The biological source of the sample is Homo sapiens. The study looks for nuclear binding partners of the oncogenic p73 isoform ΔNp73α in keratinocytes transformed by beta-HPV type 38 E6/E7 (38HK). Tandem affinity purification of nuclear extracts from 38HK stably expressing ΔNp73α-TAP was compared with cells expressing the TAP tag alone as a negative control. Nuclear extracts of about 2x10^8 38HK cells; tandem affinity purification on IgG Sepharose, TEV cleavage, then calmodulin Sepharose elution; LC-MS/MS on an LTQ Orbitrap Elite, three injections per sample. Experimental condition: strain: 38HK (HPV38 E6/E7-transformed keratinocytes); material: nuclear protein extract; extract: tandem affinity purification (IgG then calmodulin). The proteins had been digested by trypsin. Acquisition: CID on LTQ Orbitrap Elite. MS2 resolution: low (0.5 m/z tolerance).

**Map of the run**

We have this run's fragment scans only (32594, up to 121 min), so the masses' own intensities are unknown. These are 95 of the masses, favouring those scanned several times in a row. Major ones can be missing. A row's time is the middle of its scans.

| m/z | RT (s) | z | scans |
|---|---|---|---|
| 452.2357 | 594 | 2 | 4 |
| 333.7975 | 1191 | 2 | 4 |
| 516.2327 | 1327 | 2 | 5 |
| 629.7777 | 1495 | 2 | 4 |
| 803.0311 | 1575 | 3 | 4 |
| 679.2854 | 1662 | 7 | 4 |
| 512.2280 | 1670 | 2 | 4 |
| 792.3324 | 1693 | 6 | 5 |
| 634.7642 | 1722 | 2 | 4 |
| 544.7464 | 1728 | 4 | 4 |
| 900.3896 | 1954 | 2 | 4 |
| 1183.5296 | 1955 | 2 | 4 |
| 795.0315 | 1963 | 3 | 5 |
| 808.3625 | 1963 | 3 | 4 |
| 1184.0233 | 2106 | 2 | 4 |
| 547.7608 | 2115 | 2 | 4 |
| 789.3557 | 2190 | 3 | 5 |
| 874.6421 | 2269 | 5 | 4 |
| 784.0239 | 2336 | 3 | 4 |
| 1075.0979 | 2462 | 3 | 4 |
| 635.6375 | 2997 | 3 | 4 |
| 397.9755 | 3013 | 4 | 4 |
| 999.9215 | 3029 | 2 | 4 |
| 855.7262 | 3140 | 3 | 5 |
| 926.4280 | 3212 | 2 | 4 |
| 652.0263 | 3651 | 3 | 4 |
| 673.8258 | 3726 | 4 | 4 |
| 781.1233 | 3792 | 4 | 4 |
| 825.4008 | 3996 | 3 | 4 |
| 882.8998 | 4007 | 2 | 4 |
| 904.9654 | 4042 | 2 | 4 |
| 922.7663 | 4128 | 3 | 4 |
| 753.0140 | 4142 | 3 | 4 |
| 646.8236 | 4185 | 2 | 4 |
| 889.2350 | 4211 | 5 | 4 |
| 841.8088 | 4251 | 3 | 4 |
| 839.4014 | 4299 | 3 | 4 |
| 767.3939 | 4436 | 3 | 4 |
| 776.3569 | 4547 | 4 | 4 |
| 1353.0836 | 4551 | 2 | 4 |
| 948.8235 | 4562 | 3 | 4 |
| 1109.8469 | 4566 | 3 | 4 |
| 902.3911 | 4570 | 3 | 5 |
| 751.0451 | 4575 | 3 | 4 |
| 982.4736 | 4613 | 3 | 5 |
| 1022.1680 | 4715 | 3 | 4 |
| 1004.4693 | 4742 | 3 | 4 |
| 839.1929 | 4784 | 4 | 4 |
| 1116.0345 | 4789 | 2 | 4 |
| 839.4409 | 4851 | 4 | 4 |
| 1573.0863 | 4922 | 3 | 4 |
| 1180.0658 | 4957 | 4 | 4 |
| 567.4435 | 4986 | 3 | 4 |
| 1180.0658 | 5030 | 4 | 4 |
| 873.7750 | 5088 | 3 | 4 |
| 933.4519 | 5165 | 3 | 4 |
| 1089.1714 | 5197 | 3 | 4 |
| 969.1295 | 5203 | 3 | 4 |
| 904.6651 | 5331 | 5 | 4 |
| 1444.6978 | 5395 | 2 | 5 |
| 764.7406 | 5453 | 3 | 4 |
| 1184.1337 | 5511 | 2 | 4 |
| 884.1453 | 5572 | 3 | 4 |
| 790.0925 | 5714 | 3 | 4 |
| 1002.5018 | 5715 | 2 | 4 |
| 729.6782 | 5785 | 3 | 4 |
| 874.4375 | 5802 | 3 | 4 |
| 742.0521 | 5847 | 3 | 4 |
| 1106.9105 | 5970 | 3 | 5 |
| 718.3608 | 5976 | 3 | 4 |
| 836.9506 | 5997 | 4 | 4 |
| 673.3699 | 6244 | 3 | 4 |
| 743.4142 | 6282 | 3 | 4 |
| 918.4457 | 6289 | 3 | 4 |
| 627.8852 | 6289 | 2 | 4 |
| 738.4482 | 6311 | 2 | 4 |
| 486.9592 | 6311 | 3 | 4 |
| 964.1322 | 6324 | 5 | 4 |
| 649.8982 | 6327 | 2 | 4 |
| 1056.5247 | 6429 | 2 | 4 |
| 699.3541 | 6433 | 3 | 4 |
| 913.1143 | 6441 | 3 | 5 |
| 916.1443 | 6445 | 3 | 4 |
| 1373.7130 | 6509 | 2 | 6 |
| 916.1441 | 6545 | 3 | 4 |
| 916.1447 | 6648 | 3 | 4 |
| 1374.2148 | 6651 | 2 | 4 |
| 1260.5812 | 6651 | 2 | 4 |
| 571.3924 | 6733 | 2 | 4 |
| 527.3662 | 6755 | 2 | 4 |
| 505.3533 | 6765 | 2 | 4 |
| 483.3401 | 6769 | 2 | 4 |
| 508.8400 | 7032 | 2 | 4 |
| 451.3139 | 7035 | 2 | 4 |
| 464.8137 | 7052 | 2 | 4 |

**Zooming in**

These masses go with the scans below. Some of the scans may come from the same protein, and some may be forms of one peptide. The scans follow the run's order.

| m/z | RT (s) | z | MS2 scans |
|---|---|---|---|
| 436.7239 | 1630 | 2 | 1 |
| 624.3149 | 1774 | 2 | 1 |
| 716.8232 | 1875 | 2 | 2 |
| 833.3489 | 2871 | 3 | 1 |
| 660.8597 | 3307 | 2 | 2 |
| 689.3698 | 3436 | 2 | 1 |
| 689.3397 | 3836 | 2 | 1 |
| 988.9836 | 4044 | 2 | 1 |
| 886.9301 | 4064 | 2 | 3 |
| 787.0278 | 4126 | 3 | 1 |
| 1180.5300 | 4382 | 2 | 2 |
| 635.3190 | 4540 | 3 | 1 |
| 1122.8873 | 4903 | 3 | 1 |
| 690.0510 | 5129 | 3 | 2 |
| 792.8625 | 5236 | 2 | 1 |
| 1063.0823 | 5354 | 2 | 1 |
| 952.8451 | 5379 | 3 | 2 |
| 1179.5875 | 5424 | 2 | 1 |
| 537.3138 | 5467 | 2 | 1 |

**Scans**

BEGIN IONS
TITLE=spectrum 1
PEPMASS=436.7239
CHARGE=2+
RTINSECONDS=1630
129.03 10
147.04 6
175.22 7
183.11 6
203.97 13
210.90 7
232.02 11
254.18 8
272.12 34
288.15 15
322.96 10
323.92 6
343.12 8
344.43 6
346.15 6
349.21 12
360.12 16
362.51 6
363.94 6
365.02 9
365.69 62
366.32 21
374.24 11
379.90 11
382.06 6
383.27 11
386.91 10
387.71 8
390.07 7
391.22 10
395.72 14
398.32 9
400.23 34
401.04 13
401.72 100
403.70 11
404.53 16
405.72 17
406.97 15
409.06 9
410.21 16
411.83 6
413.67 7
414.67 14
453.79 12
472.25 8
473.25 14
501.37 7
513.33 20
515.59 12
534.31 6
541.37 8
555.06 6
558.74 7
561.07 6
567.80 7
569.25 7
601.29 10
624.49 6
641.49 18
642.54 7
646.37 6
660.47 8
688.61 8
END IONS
Top candidate: C(+57.02)AQLQPR (0.98)
Source protein: Protein Hook homolog 2 (HOOK2, Q96ED9)
Peaks accounted for:
175.22 → y(1)
232.02 → b(2)
254.18 → y(2)-H2O
272.12 → y(2)
343.12 → b(3)-NH3
360.12 → b(3)
400.23 → y(3)
473.25 → b(4)
513.33 → y(4)
601.29 → b(5)
641.49 → y(5)
642.54 → y(5) 13C

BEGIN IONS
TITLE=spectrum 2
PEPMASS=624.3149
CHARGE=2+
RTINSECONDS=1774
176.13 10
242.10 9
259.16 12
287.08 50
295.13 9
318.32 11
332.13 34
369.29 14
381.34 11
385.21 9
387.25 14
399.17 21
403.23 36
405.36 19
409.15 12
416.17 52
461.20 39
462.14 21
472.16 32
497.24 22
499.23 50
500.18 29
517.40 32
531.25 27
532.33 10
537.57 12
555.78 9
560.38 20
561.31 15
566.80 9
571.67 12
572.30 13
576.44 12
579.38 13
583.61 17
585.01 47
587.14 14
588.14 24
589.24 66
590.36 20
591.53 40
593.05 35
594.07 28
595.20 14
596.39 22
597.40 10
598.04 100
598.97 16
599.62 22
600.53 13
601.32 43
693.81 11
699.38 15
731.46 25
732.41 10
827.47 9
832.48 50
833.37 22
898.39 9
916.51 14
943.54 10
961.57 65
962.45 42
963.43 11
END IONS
Top candidate: (+57.02)-TQETLSQAGQK (0.70)
Source protein: Tumor protein D54 (TPD52L2, O43399), if the peptide is right
Peaks accounted for:
259.16 → a(2)
287.08 → b(2)
332.13 → y(3)
385.21 → y(4)-H2O
399.17 → b(3)-NH3
403.23 → y(4)
416.17 → b(3)
499.23 → b(4)-H2O
517.40 → b(4)
531.25 → y(5)
532.33 → y(5) 13C
699.38 → b(6)-H2O
731.46 → y(7)
732.41 → y(7) 13C
827.47 → b(7)-H2O
832.48 → y(8)
833.37 → y(8) 13C
898.39 → b(8)-H2O
916.51 → b(8)
961.57 → y(9)
962.45 → y(9) 13C

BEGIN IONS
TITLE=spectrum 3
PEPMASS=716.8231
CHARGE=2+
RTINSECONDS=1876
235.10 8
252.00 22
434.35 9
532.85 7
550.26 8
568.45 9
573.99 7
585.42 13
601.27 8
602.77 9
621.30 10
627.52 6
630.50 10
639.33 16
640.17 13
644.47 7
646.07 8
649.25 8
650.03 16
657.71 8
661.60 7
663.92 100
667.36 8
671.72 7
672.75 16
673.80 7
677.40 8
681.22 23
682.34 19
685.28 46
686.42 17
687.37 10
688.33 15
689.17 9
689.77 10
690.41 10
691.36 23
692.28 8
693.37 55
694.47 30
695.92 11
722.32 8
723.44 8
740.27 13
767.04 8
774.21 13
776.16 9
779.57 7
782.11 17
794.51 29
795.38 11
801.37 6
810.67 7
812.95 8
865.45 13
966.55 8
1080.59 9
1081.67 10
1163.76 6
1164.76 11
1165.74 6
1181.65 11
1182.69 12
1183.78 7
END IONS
Top candidate: HNTNTATPFC(+57.02)NR (0.99)
Source protein: EH domain-binding protein 1 (EHBP1, Q8NDI1)
Peaks accounted for:
235.10 → b(2)-NH3
252.00 → b(2)
550.26 → b(5)-H2O
568.45 → b(5)
621.30 → b(6)-H2O
639.33 → b(6)
693.37 → y(5)
694.47 → y(5) 13C
722.32 → b(7)-H2O
723.44 → b(7)-NH3
740.27 → b(7)
794.51 → y(6)
795.38 → y(6) 13C
865.45 → y(7)
966.55 → y(8)
1080.59 → y(9)
1163.76 → y(10)-H2O
1181.65 → y(10)

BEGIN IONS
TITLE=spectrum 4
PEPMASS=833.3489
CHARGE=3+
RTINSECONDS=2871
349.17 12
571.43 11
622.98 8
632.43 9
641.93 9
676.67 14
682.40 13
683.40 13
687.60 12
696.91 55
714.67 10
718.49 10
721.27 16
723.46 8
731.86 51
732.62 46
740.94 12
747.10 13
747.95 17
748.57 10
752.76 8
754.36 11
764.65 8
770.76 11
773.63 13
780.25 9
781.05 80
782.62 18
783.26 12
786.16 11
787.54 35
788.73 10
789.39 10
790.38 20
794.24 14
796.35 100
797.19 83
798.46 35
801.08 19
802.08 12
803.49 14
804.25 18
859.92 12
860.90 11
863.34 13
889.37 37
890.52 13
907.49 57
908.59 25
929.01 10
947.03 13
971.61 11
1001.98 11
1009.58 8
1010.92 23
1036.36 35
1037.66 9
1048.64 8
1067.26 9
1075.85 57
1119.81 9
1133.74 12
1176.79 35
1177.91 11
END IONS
Top candidate: VTETSSHDIYEEAEADNEESDK (0.90)
Source protein: MAP7 domain-containing protein 3 (MAP7D3, Q8IWC1)
Peaks accounted for:
349.17 → y(3)
622.98 → b(11)-H2O^2+
683.40 → y(12)^2+
721.27 → y(6)
731.86 → b(13)^2+
764.65 → y(13)^2+
787.54 → b(14)-H2O^2+
796.35 → b(14)^2+
889.37 → b(16)^2+
907.49 → y(8)
908.59 → y(8) 13C
1010.92 → b(18)^2+
1036.36 → y(9)
1075.85 → b(19)^2+
1176.79 → b(21)^2+

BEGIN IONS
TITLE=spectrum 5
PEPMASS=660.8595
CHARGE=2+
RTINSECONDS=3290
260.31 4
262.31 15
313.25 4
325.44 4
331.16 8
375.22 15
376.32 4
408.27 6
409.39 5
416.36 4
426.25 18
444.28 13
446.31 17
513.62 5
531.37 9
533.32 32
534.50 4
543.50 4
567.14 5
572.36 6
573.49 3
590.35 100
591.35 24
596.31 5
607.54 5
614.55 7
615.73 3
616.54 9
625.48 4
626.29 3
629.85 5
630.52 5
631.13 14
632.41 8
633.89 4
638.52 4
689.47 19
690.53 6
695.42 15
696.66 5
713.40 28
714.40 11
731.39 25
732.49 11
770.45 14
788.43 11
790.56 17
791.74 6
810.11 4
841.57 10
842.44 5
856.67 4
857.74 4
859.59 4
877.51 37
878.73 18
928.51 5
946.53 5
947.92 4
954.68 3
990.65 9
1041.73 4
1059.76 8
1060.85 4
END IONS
Top candidate: TSAALSTVGSAISR (0.99)
Source protein: Tumor protein D54 (TPD52L2, O43399)
Peaks accounted for:
262.31 → y(2)
313.25 → b(4)-H2O
331.16 → b(4)
375.22 → y(3)
376.32 → y(3) 13C
416.36 → a(5)
426.25 → b(5)-H2O
444.28 → b(5)
446.31 → y(4)
531.37 → b(6) or y(11)^2+
533.32 → y(5)
534.50 → y(5) 13C
572.36 → y(6)-H2O
590.35 → y(6)
591.35 → y(6) 13C
632.41 → b(7)
689.47 → y(7)
690.53 → y(7) 13C
713.40 → b(8)-H2O
714.40 → b(8)-H2O 13C
731.39 → b(8)
732.49 → b(8) 13C
770.45 → b(9)-H2O
788.43 → b(9)
790.56 → y(8)
791.74 → y(8) 13C
859.59 → y(9)-H2O
877.51 → y(9)
928.51 → b(11)-H2O
946.53 → b(11)
990.65 → y(10)

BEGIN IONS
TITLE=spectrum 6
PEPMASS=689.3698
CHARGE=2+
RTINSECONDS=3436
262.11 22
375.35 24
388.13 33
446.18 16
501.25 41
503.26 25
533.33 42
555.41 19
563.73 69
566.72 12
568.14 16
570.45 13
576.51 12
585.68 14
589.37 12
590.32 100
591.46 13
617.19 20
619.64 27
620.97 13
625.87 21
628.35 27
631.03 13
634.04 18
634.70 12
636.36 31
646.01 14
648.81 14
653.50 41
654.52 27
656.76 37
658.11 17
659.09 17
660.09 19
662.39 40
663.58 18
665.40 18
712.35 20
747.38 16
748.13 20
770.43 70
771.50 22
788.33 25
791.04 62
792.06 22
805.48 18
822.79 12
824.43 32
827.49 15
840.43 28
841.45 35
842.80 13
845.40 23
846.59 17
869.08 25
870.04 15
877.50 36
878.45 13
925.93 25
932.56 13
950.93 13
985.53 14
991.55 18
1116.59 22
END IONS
Against scan 5, the neutral mass is about 57.02 Da heavier. The peaks in common include that scan's y(2), y(3), y(4), y(5), y(6) and y(9). Moved by the same mass: scan 5's b(4) to 388.13, b(5) to 501.25, b(8) to 788.33, b(9) to 845.40.
Top candidate: (+57.02)-TSAALSTVGSAISR (0.75)
Source protein: Tumor protein D54 (TPD52L2, O43399), if the peptide is right
Peaks accounted for:
262.11 → y(2)
375.35 → y(3)
388.13 → b(4)
446.18 → y(4)
501.25 → b(5)
533.33 → y(5)
590.32 → y(6)
591.46 → y(6) 13C
770.43 → b(8)-H2O
771.50 → b(8)-H2O 13C
788.33 → b(8)
827.49 → b(9)-H2O
845.40 → b(9)
877.50 → y(9)
878.45 → y(9) 13C
932.56 → b(10)
985.53 → b(11)-H2O
1116.59 → b(12)

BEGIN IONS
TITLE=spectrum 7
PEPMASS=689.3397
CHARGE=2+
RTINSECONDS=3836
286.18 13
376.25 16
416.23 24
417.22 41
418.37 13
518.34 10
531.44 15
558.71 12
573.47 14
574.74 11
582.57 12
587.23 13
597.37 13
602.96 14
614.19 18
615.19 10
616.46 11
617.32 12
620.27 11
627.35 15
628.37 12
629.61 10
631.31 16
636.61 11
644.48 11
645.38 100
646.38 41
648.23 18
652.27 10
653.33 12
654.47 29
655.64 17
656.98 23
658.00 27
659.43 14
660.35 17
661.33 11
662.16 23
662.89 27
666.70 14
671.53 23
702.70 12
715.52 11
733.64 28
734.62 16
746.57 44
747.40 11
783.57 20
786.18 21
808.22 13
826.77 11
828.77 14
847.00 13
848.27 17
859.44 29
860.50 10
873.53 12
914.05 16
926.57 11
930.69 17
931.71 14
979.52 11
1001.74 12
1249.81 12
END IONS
Top candidate: N(+0.98)NFAALTNLQDR (0.50); or NN(+0.98)FAALTNLQDR (0.25)
The site of the modification is ambiguous.
Source protein: Isoform 5 of 3',5'-cyclic-AMP phosphodiesterase 4D (PDE4D, Q08499-6) (or a close relative), if the peptide is right
Peaks accounted for (first sequence):
531.44 → y(4)
645.38 → y(5)
646.38 → y(5) 13C
715.52 → b(7)-H2O
733.64 → b(7)
734.62 → b(7) 13C
746.57 → y(6)
747.40 → y(6) 13C
859.44 → y(7)
860.50 → y(7) 13C
930.69 → y(8)
1001.74 → y(9)

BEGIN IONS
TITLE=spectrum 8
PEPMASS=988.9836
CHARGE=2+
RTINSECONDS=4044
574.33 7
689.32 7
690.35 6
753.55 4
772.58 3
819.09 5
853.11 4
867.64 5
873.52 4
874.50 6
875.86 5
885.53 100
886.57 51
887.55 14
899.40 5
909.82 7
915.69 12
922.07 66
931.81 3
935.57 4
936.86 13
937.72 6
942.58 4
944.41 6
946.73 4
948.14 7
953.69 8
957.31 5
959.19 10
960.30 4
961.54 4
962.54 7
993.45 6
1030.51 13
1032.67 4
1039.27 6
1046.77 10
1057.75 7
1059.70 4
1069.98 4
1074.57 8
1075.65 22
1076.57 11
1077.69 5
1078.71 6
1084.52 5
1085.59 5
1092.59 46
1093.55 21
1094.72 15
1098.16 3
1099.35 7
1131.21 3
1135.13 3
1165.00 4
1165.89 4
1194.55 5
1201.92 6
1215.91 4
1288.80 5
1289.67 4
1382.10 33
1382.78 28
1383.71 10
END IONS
Top candidate: (+57.02)-GLLSDSM(+15.99)TDVPVDTGVAAR (0.35)
Source protein: Tumor protein D54 (TPD52L2, O43399), if the peptide is right
Peaks accounted for:
574.33 → y(6)
689.32 → y(7)
885.53 → y(9)
886.57 → y(9) 13C
993.45 → b(9)
1074.57 → b(10)-H2O
1092.59 → b(10)
1093.55 → b(10) 13C
1288.80 → b(12)
1289.67 → b(12) 13C

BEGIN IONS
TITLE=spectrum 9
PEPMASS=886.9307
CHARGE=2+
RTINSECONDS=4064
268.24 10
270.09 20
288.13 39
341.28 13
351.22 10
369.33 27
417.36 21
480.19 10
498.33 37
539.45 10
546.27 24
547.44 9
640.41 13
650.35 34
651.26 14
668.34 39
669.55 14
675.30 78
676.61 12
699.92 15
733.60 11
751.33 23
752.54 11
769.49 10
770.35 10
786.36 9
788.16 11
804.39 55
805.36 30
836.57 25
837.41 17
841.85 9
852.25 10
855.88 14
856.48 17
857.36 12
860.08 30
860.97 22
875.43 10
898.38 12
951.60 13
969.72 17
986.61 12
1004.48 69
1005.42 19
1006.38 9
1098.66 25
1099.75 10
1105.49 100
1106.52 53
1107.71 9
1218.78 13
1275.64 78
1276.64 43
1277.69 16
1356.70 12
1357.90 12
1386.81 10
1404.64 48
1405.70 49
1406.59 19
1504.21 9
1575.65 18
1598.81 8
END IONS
Top candidate: TPAVEGLTEAEEEELR (0.99)
Source protein: Tumor protein D54 (TPD52L2, O43399)
Peaks accounted for:
270.09 → b(3)
288.13 → y(2)
341.28 → a(4)
351.22 → b(4)-H2O
369.33 → b(4)
417.36 → y(3)
480.19 → b(5)-H2O
498.33 → b(5)
546.27 → y(4)
547.44 → y(4) 13C
640.41 → a(7)
650.35 → b(7)-H2O
651.26 → b(7)-H2O 13C
668.34 → b(7)
675.30 → y(5)
751.33 → b(8)-H2O
769.49 → b(8)
786.36 → y(6)-H2O
788.16 → y(14)^2+
804.39 → y(6)
805.36 → y(6) 13C
836.57 → y(15)^2+
875.43 → y(7)
898.38 → b(9)
1004.48 → y(8)
1005.42 → y(8) 13C
1098.66 → b(11)
1099.75 → b(11) 13C
1105.49 → y(9)
1106.52 → y(9) 13C
1275.64 → y(11)
1276.64 → y(11) 13C
1356.70 → b(13)
1404.64 → y(12)
1405.70 → y(12) 13C
1598.81 → b(15)

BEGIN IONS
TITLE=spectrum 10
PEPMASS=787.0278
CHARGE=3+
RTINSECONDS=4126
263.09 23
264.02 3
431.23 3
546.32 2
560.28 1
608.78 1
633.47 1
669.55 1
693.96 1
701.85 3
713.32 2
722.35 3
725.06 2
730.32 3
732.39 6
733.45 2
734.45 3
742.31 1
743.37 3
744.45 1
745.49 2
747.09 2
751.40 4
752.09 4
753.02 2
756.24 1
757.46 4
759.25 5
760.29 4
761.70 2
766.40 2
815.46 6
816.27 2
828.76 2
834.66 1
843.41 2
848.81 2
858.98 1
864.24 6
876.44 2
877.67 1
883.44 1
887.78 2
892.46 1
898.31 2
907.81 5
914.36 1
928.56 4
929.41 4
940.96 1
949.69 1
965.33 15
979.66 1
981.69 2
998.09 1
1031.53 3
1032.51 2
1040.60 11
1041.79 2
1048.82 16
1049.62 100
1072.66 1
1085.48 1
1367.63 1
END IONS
Top candidate: ENGSDNLPSSAGSGDKPLSDPAPF (0.90)
Source protein: Tumor protein D54 (TPD52L2, O43399)
Peaks accounted for:
263.09 → y(2)
431.23 → y(4)
730.32 → b(7)
815.46 → y(17)^2+
843.41 → y(8)
864.24 → b(18)^2+
965.33 → b(20)^2+
1048.82 → b(22)^2+

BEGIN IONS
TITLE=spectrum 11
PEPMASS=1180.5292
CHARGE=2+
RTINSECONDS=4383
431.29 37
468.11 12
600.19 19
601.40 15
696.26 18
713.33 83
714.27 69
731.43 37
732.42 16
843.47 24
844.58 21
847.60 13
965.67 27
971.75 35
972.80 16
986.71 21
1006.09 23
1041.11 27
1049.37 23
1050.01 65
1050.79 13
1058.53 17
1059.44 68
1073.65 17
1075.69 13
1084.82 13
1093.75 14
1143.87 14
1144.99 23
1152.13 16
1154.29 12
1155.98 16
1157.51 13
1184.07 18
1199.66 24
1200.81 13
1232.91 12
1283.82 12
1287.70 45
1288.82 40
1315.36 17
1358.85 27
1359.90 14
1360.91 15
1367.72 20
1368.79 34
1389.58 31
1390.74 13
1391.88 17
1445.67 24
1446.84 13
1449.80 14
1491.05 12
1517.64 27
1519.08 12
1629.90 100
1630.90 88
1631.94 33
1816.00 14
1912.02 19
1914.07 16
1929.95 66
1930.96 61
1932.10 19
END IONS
Relative to scan 10, the neutral mass is about 0.98 Da heavier. The peaks in common include that scan's b(20)^2+, y(4) and y(8).
Top candidate: EN(+0.98)GSDNLPSSAGSGDKPLSDPAPF (0.80)
Source protein: Tumor protein D54 (TPD52L2, O43399), if the peptide is right
Peaks accounted for:
431.29 → y(4)
600.19 → b(6)-H2O
713.33 → b(7)-H2O
731.43 → b(7)
732.42 → b(7) 13C
843.47 → y(8)
965.67 → b(20)^2+
971.75 → y(9)
972.80 → y(9) 13C
986.71 → y(20)^2+
1058.53 → y(22)^2+
1073.65 → b(11)
1143.87 → y(11)
1199.66 → b(13)-H2O
1200.81 → b(13)-H2O 13C
1287.70 → y(13)
1288.82 → y(13) 13C
1358.85 → y(14)
1359.90 → y(14) 13C
1389.58 → b(15)
1390.74 → b(15) 13C
1445.67 → y(15)
1446.84 → y(15) 13C
1517.64 → b(16)
1629.90 → y(17)
1630.90 → y(17) 13C
1912.02 → b(20)-H2O
1929.95 → b(20)
1930.96 → b(20) 13C

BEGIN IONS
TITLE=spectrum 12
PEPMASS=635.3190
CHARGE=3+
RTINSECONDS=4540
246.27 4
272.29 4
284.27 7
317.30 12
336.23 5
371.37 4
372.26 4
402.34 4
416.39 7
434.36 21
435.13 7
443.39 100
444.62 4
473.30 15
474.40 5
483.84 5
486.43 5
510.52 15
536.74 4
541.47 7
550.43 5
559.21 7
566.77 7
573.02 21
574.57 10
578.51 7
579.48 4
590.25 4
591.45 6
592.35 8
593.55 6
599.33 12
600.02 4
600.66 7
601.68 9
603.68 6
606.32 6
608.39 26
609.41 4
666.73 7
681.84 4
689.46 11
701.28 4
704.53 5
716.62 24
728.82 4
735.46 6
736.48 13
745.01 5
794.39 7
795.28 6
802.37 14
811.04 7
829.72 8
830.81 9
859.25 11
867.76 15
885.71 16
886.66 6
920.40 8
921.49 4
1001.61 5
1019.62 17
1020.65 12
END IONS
Top candidate: GLLSDSMTDVPVDTGVAAR (0.99)
Source protein: Tumor protein D54 (TPD52L2, O43399)
Peaks accounted for:
246.27 → y(2)
284.27 → b(3)
317.30 → y(3)
371.37 → b(4)
416.39 → y(4)
434.36 → y(9)-H2O^2+
443.39 → y(9)^2+
473.30 → y(5)
474.40 → y(5) 13C
486.43 → b(5)
510.52 → b(10)^2+
574.57 → y(6)
599.33 → b(12)-H2O^2+
608.39 → b(12)^2+
689.46 → y(7)
704.53 → b(7)
716.62 → b(14)^2+
811.04 → y(16)^2+
867.76 → y(17)^2+
885.71 → y(9)
886.66 → y(9) 13C
920.40 → b(9)
921.49 → b(9) 13C
1019.62 → b(10)
1020.65 → b(10) 13C

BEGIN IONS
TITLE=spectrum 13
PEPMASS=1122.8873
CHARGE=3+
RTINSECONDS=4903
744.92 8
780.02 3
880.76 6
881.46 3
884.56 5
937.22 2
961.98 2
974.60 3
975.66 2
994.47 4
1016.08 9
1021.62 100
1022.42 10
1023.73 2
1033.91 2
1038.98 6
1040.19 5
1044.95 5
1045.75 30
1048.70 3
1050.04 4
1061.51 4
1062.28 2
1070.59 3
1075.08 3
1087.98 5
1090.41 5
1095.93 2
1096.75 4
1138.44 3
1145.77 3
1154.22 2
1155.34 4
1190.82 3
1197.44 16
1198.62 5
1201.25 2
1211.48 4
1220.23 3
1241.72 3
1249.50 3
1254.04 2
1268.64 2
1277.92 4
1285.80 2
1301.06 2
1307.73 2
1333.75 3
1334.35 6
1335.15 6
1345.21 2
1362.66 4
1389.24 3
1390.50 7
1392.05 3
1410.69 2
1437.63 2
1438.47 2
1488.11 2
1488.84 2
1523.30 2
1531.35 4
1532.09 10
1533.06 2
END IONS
Top candidate: FSAPGQLC(+57.02)ISMTSNLGGSAPISAASATSLGHFTK (0.90)
Source protein: Serine/threonine-protein kinase WNK1 (WNK1, Q9H4A3)
Peaks accounted for:
974.60 → b(9)
975.66 → b(9) 13C
1021.62 → y(31)^3+
1045.75 → b(21)^2+
1061.51 → b(10)
1197.44 → y(25)^2+
1362.66 → b(13)-H2O
1531.35 → y(31)^2+

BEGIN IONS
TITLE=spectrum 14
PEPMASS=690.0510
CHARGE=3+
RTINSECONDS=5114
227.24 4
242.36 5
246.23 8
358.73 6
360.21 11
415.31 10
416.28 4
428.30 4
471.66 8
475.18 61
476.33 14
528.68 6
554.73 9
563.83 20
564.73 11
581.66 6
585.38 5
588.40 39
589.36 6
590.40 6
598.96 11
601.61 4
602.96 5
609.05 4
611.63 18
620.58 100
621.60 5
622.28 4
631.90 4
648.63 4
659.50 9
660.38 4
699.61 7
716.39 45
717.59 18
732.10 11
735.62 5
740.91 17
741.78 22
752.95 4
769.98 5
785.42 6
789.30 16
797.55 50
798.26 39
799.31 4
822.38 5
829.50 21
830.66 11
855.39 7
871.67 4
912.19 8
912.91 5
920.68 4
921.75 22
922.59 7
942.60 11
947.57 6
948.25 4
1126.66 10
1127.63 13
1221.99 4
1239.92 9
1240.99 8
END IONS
Top candidate: ILTATVDNANILLQIDNAR (0.99)
Source protein: Keratin, type I cytoskeletal 17 (KRT17, Q04695) (or a close relative)
Peaks accounted for:
227.24 → b(2)
246.23 → y(2)
358.73 → y(6)^2+
360.21 → y(3)
415.31 → y(7)^2+
475.18 → y(4)
476.33 → y(4) 13C
563.83 → b(11)^2+
585.38 → y(10)^2+
588.40 → y(5)
589.36 → y(5) 13C
620.58 → b(12)^2+
716.39 → y(6)
717.59 → y(6) 13C
732.10 → b(14)-H2O^2+
735.62 → y(13)^2+
740.91 → b(14)^2+
797.55 → b(15)^2+
829.50 → y(7)
830.66 → y(7) 13C
912.19 → b(17)^2+
921.75 → y(17)^2+
942.60 → y(8)
947.57 → b(18)^2+
1126.66 → b(11)

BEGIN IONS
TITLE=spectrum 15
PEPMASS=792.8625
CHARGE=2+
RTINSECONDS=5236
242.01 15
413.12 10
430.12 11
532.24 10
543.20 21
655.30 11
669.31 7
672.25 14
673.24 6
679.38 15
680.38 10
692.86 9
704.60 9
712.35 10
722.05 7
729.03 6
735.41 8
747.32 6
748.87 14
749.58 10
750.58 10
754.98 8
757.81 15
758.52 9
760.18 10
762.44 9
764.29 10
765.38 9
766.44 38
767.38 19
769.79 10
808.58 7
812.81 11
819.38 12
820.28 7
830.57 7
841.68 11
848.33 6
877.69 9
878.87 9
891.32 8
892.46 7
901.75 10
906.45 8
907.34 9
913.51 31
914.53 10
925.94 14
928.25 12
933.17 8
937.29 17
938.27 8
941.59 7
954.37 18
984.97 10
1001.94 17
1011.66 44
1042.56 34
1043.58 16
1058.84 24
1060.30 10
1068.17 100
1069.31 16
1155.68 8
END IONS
Top candidate: DNEAIEFSFDLER (0.99)
Source protein: Serine/threonine-protein kinase WNK1 (WNK1, Q9H4A3)
Peaks accounted for:
413.12 → b(4)-NH3
430.12 → b(4)
532.24 → y(4)
543.20 → b(5)
655.30 → b(6)-NH3
669.31 → y(11)-H2O^2+
672.25 → b(6)
673.24 → b(6) 13C
679.38 → y(5)
735.41 → y(12)^2+
766.44 → y(6)
767.38 → y(6) 13C
819.38 → b(7)
820.28 → b(7) 13C
906.45 → b(8)
913.51 → y(7)
914.53 → y(7) 13C
1042.56 → y(8)
1043.58 → y(8) 13C
1155.68 → y(9)

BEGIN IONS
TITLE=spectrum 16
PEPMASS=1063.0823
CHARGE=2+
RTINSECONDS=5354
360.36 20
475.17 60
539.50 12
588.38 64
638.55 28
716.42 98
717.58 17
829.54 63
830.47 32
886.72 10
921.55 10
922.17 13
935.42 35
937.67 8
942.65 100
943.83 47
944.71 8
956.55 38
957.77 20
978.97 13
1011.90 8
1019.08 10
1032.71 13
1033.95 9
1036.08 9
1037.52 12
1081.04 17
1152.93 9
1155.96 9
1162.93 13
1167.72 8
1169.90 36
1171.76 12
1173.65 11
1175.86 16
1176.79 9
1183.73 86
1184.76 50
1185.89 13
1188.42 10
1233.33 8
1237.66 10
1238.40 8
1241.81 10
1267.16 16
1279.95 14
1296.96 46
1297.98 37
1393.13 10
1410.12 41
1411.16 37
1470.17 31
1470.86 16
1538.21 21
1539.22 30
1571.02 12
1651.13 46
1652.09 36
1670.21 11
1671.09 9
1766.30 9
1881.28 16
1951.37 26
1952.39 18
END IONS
Relative to scan 14, this peptide measures about 57.02 Da heavier. The peaks in common include that scan's y(3), y(4), y(5), y(6), y(7), y(8) and y(17)^2+. Shifted by that mass: scan 14's b(11) to 1183.73.
Top candidate: (+57.02)-ILTATVDNANILLQIDNAR (0.75)
Source protein: Keratin, type I cytoskeletal 17 (KRT17, Q04695) (or a close relative), if the peptide is right
Peaks accounted for:
360.36 → y(3)
475.17 → y(4)
539.50 → b(5)-H2O
588.38 → y(5)
638.55 → b(6)-H2O
716.42 → y(6)
717.58 → y(6) 13C
829.54 → y(7)
830.47 → y(7) 13C
921.55 → y(17)^2+
942.65 → y(8)
943.83 → y(8) 13C
956.55 → b(9)
1169.90 → y(10)
1183.73 → b(11)
1184.76 → b(11) 13C
1279.95 → b(12)-NH3
1296.96 → b(12)
1297.98 → b(12) 13C
1410.12 → b(13)
1411.16 → b(13) 13C
1470.17 → y(13)
1538.21 → b(14)
1651.13 → b(15)
1652.09 → b(15) 13C
1670.21 → y(15)
1671.09 → y(15) 13C
1766.30 → b(16)
1951.37 → b(18)
1952.39 → b(18) 13C

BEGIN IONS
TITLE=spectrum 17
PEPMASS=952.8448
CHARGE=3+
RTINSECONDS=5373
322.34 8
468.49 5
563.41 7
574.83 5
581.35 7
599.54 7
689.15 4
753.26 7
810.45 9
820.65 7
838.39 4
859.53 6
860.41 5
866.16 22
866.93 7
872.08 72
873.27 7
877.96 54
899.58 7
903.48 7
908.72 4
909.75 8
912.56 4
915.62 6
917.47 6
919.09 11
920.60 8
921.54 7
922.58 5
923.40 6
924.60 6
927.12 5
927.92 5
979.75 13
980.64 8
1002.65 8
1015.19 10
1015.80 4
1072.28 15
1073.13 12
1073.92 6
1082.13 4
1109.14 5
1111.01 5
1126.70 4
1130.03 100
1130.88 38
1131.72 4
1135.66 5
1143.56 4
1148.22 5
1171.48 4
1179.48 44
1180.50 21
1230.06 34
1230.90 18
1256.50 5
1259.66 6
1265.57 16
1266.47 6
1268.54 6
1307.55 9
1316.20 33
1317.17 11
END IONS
Against scan 14, this peptide measures about 788.38 Da heavier. Shared peaks include that scan's b(11). Moved by the same mass, divided by the ion's charge: scan 14's y(10)^2+ to 979.75 (y(17)^2+ here), y(13)^2+ to 1130.03 (y(20)^2+ here).
Top candidate: ILTATVDNANILLQIDNARLAADDFR (0.99)
Source protein: Keratin, type I cytoskeletal 17 (KRT17, Q04695) (or a close relative)
Peaks accounted for:
322.34 → y(2)
574.83 → y(10)^2+
581.35 → b(6)-H2O
599.54 → b(6)
810.45 → b(8)-H2O
866.16 → y(15)^2+
899.58 → b(9)
979.75 → y(17)^2+
1015.19 → y(18)^2+
1072.28 → y(19)^2+
1082.13 → b(20)^2+
1126.70 → b(11)
1130.03 → y(20)^2+
1179.48 → y(21)^2+
1230.06 → y(22)^2+
1265.57 → y(23)^2+

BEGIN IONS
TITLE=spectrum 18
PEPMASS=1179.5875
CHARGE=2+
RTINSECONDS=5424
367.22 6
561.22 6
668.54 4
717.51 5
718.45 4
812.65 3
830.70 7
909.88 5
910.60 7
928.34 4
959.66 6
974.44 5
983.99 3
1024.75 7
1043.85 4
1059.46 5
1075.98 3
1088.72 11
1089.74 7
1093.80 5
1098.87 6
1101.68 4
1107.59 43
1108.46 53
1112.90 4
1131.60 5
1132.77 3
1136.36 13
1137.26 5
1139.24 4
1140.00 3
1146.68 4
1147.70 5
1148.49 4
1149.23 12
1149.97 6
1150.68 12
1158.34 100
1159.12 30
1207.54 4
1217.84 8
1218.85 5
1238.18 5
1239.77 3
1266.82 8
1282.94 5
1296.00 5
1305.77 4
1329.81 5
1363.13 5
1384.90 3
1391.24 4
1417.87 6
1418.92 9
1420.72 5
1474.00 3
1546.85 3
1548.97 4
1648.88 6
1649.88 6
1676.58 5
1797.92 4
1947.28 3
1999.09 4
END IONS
Top candidate: (+43.01)-TPAVEGLTEAEEEELRAELTK (0.90)
Source protein: Tumor protein D54 (TPD52L2, O43399)
Peaks accounted for:
717.51 → y(6)
830.70 → y(7)
959.66 → y(8)
1088.72 → y(9)
1089.74 → y(9) 13C
1107.59 → y(20)^2+
1217.84 → y(10)
1218.85 → y(10) 13C
1329.81 → y(11)-NH3
1417.87 → y(12)
1546.85 → y(13)
1797.92 → b(16)

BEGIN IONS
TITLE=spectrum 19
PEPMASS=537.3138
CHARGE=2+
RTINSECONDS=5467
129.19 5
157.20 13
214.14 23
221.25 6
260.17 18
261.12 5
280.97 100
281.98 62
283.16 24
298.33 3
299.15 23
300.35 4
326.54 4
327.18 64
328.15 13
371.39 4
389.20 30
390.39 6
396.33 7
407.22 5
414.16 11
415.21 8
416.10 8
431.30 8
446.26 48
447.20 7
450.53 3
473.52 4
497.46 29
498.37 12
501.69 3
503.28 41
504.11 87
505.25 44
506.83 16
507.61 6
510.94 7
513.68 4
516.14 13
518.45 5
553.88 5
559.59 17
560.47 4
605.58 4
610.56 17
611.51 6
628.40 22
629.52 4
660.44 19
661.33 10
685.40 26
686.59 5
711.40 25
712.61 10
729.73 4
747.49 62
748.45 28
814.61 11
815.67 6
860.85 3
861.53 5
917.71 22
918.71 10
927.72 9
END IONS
Top candidate: (+43.01)-LGLSTLGELK (0.90)
Source protein: Tumor protein D54 (TPD52L2, O43399)
Peaks accounted for:
157.20 → b(1)
214.14 → b(2)
260.17 → y(2)
299.15 → a(3)
327.18 → b(3)
389.20 → y(3)
390.39 → y(3) 13C
396.33 → b(4)-H2O
414.16 → b(4)
446.26 → y(4)
447.20 → y(4) 13C
628.40 → b(6)
629.52 → b(6) 13C
660.44 → y(6)
661.33 → y(6) 13C
685.40 → b(7)
686.59 → b(7) 13C
747.49 → y(7)
748.45 → y(7) 13C

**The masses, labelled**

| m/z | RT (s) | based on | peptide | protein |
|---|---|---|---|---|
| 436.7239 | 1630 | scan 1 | C(+57.02)AQLQPR | HOOK2 |
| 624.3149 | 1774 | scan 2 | (+57.02)-TQETLSQAGQK (uncertain) | TPD52L2, if the peptide is right |
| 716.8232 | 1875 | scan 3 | HNTNTATPFC(+57.02)NR | EHBP1 |
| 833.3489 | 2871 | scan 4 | VTETSSHDIYEEAEADNEESDK | MAP7D3 |
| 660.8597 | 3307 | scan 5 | TSAALSTVGSAISR | TPD52L2 |
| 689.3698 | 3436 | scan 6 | (+57.02)-TSAALSTVGSAISR (uncertain) | TPD52L2, if the peptide is right |
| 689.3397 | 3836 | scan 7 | N(+0.98)NFAALTNLQDR (uncertain) | PDE4D (or a close relative), if the peptide is right |
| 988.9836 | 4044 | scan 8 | (+57.02)-GLLSDSM(+15.99)TDVPVDTGVAAR (only a guess) | TPD52L2, if the peptide is right |
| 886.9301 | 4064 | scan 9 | TPAVEGLTEAEEEELR | TPD52L2 |
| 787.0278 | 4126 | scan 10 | ENGSDNLPSSAGSGDKPLSDPAPF | TPD52L2 |
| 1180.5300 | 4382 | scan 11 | EN(+0.98)GSDNLPSSAGSGDKPLSDPAPF (uncertain) | TPD52L2, if the peptide is right |
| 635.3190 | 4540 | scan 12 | GLLSDSMTDVPVDTGVAAR | TPD52L2 |
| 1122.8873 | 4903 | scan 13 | FSAPGQLC(+57.02)ISMTSNLGGSAPISAASATSLGHFTK | WNK1 |
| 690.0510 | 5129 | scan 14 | ILTATVDNANILLQIDNAR | KRT17 (or a close relative) |
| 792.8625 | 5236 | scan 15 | DNEAIEFSFDLER | WNK1 |
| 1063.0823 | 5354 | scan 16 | (+57.02)-ILTATVDNANILLQIDNAR (uncertain) | KRT17 (or a close relative), if the peptide is right |
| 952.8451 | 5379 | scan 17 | ILTATVDNANILLQIDNARLAADDFR | KRT17 (or a close relative) |
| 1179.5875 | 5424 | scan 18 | (+43.01)-TPAVEGLTEAEEEELRAELTK | TPD52L2 |
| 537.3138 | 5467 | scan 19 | (+43.01)-LGLSTLGELK | TPD52L2 |

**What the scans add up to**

- Scans 5, 9, 10, 12, 18 and 19: 6 peptides of Tumor protein D54 (TPD52L2, O43399). These scans cover residues 16-55, 81-90, 140-153 and 183-206 of its 206 residues. Scans 2, 6, 8 and 11 may belong here too.
- Scans 13 and 15: 2 peptides of Serine/threonine-protein kinase WNK1 (WNK1, Q9H4A3). These scans cover residues 518-530 and 2285-2318 of its 2382 residues.
- Scans 14 and 17: 2 peptides of Keratin, type I cytoskeletal 17 (KRT17, Q04695). These scans cover residues 145-170 of its 432 residues. Scan 16 may belong here too.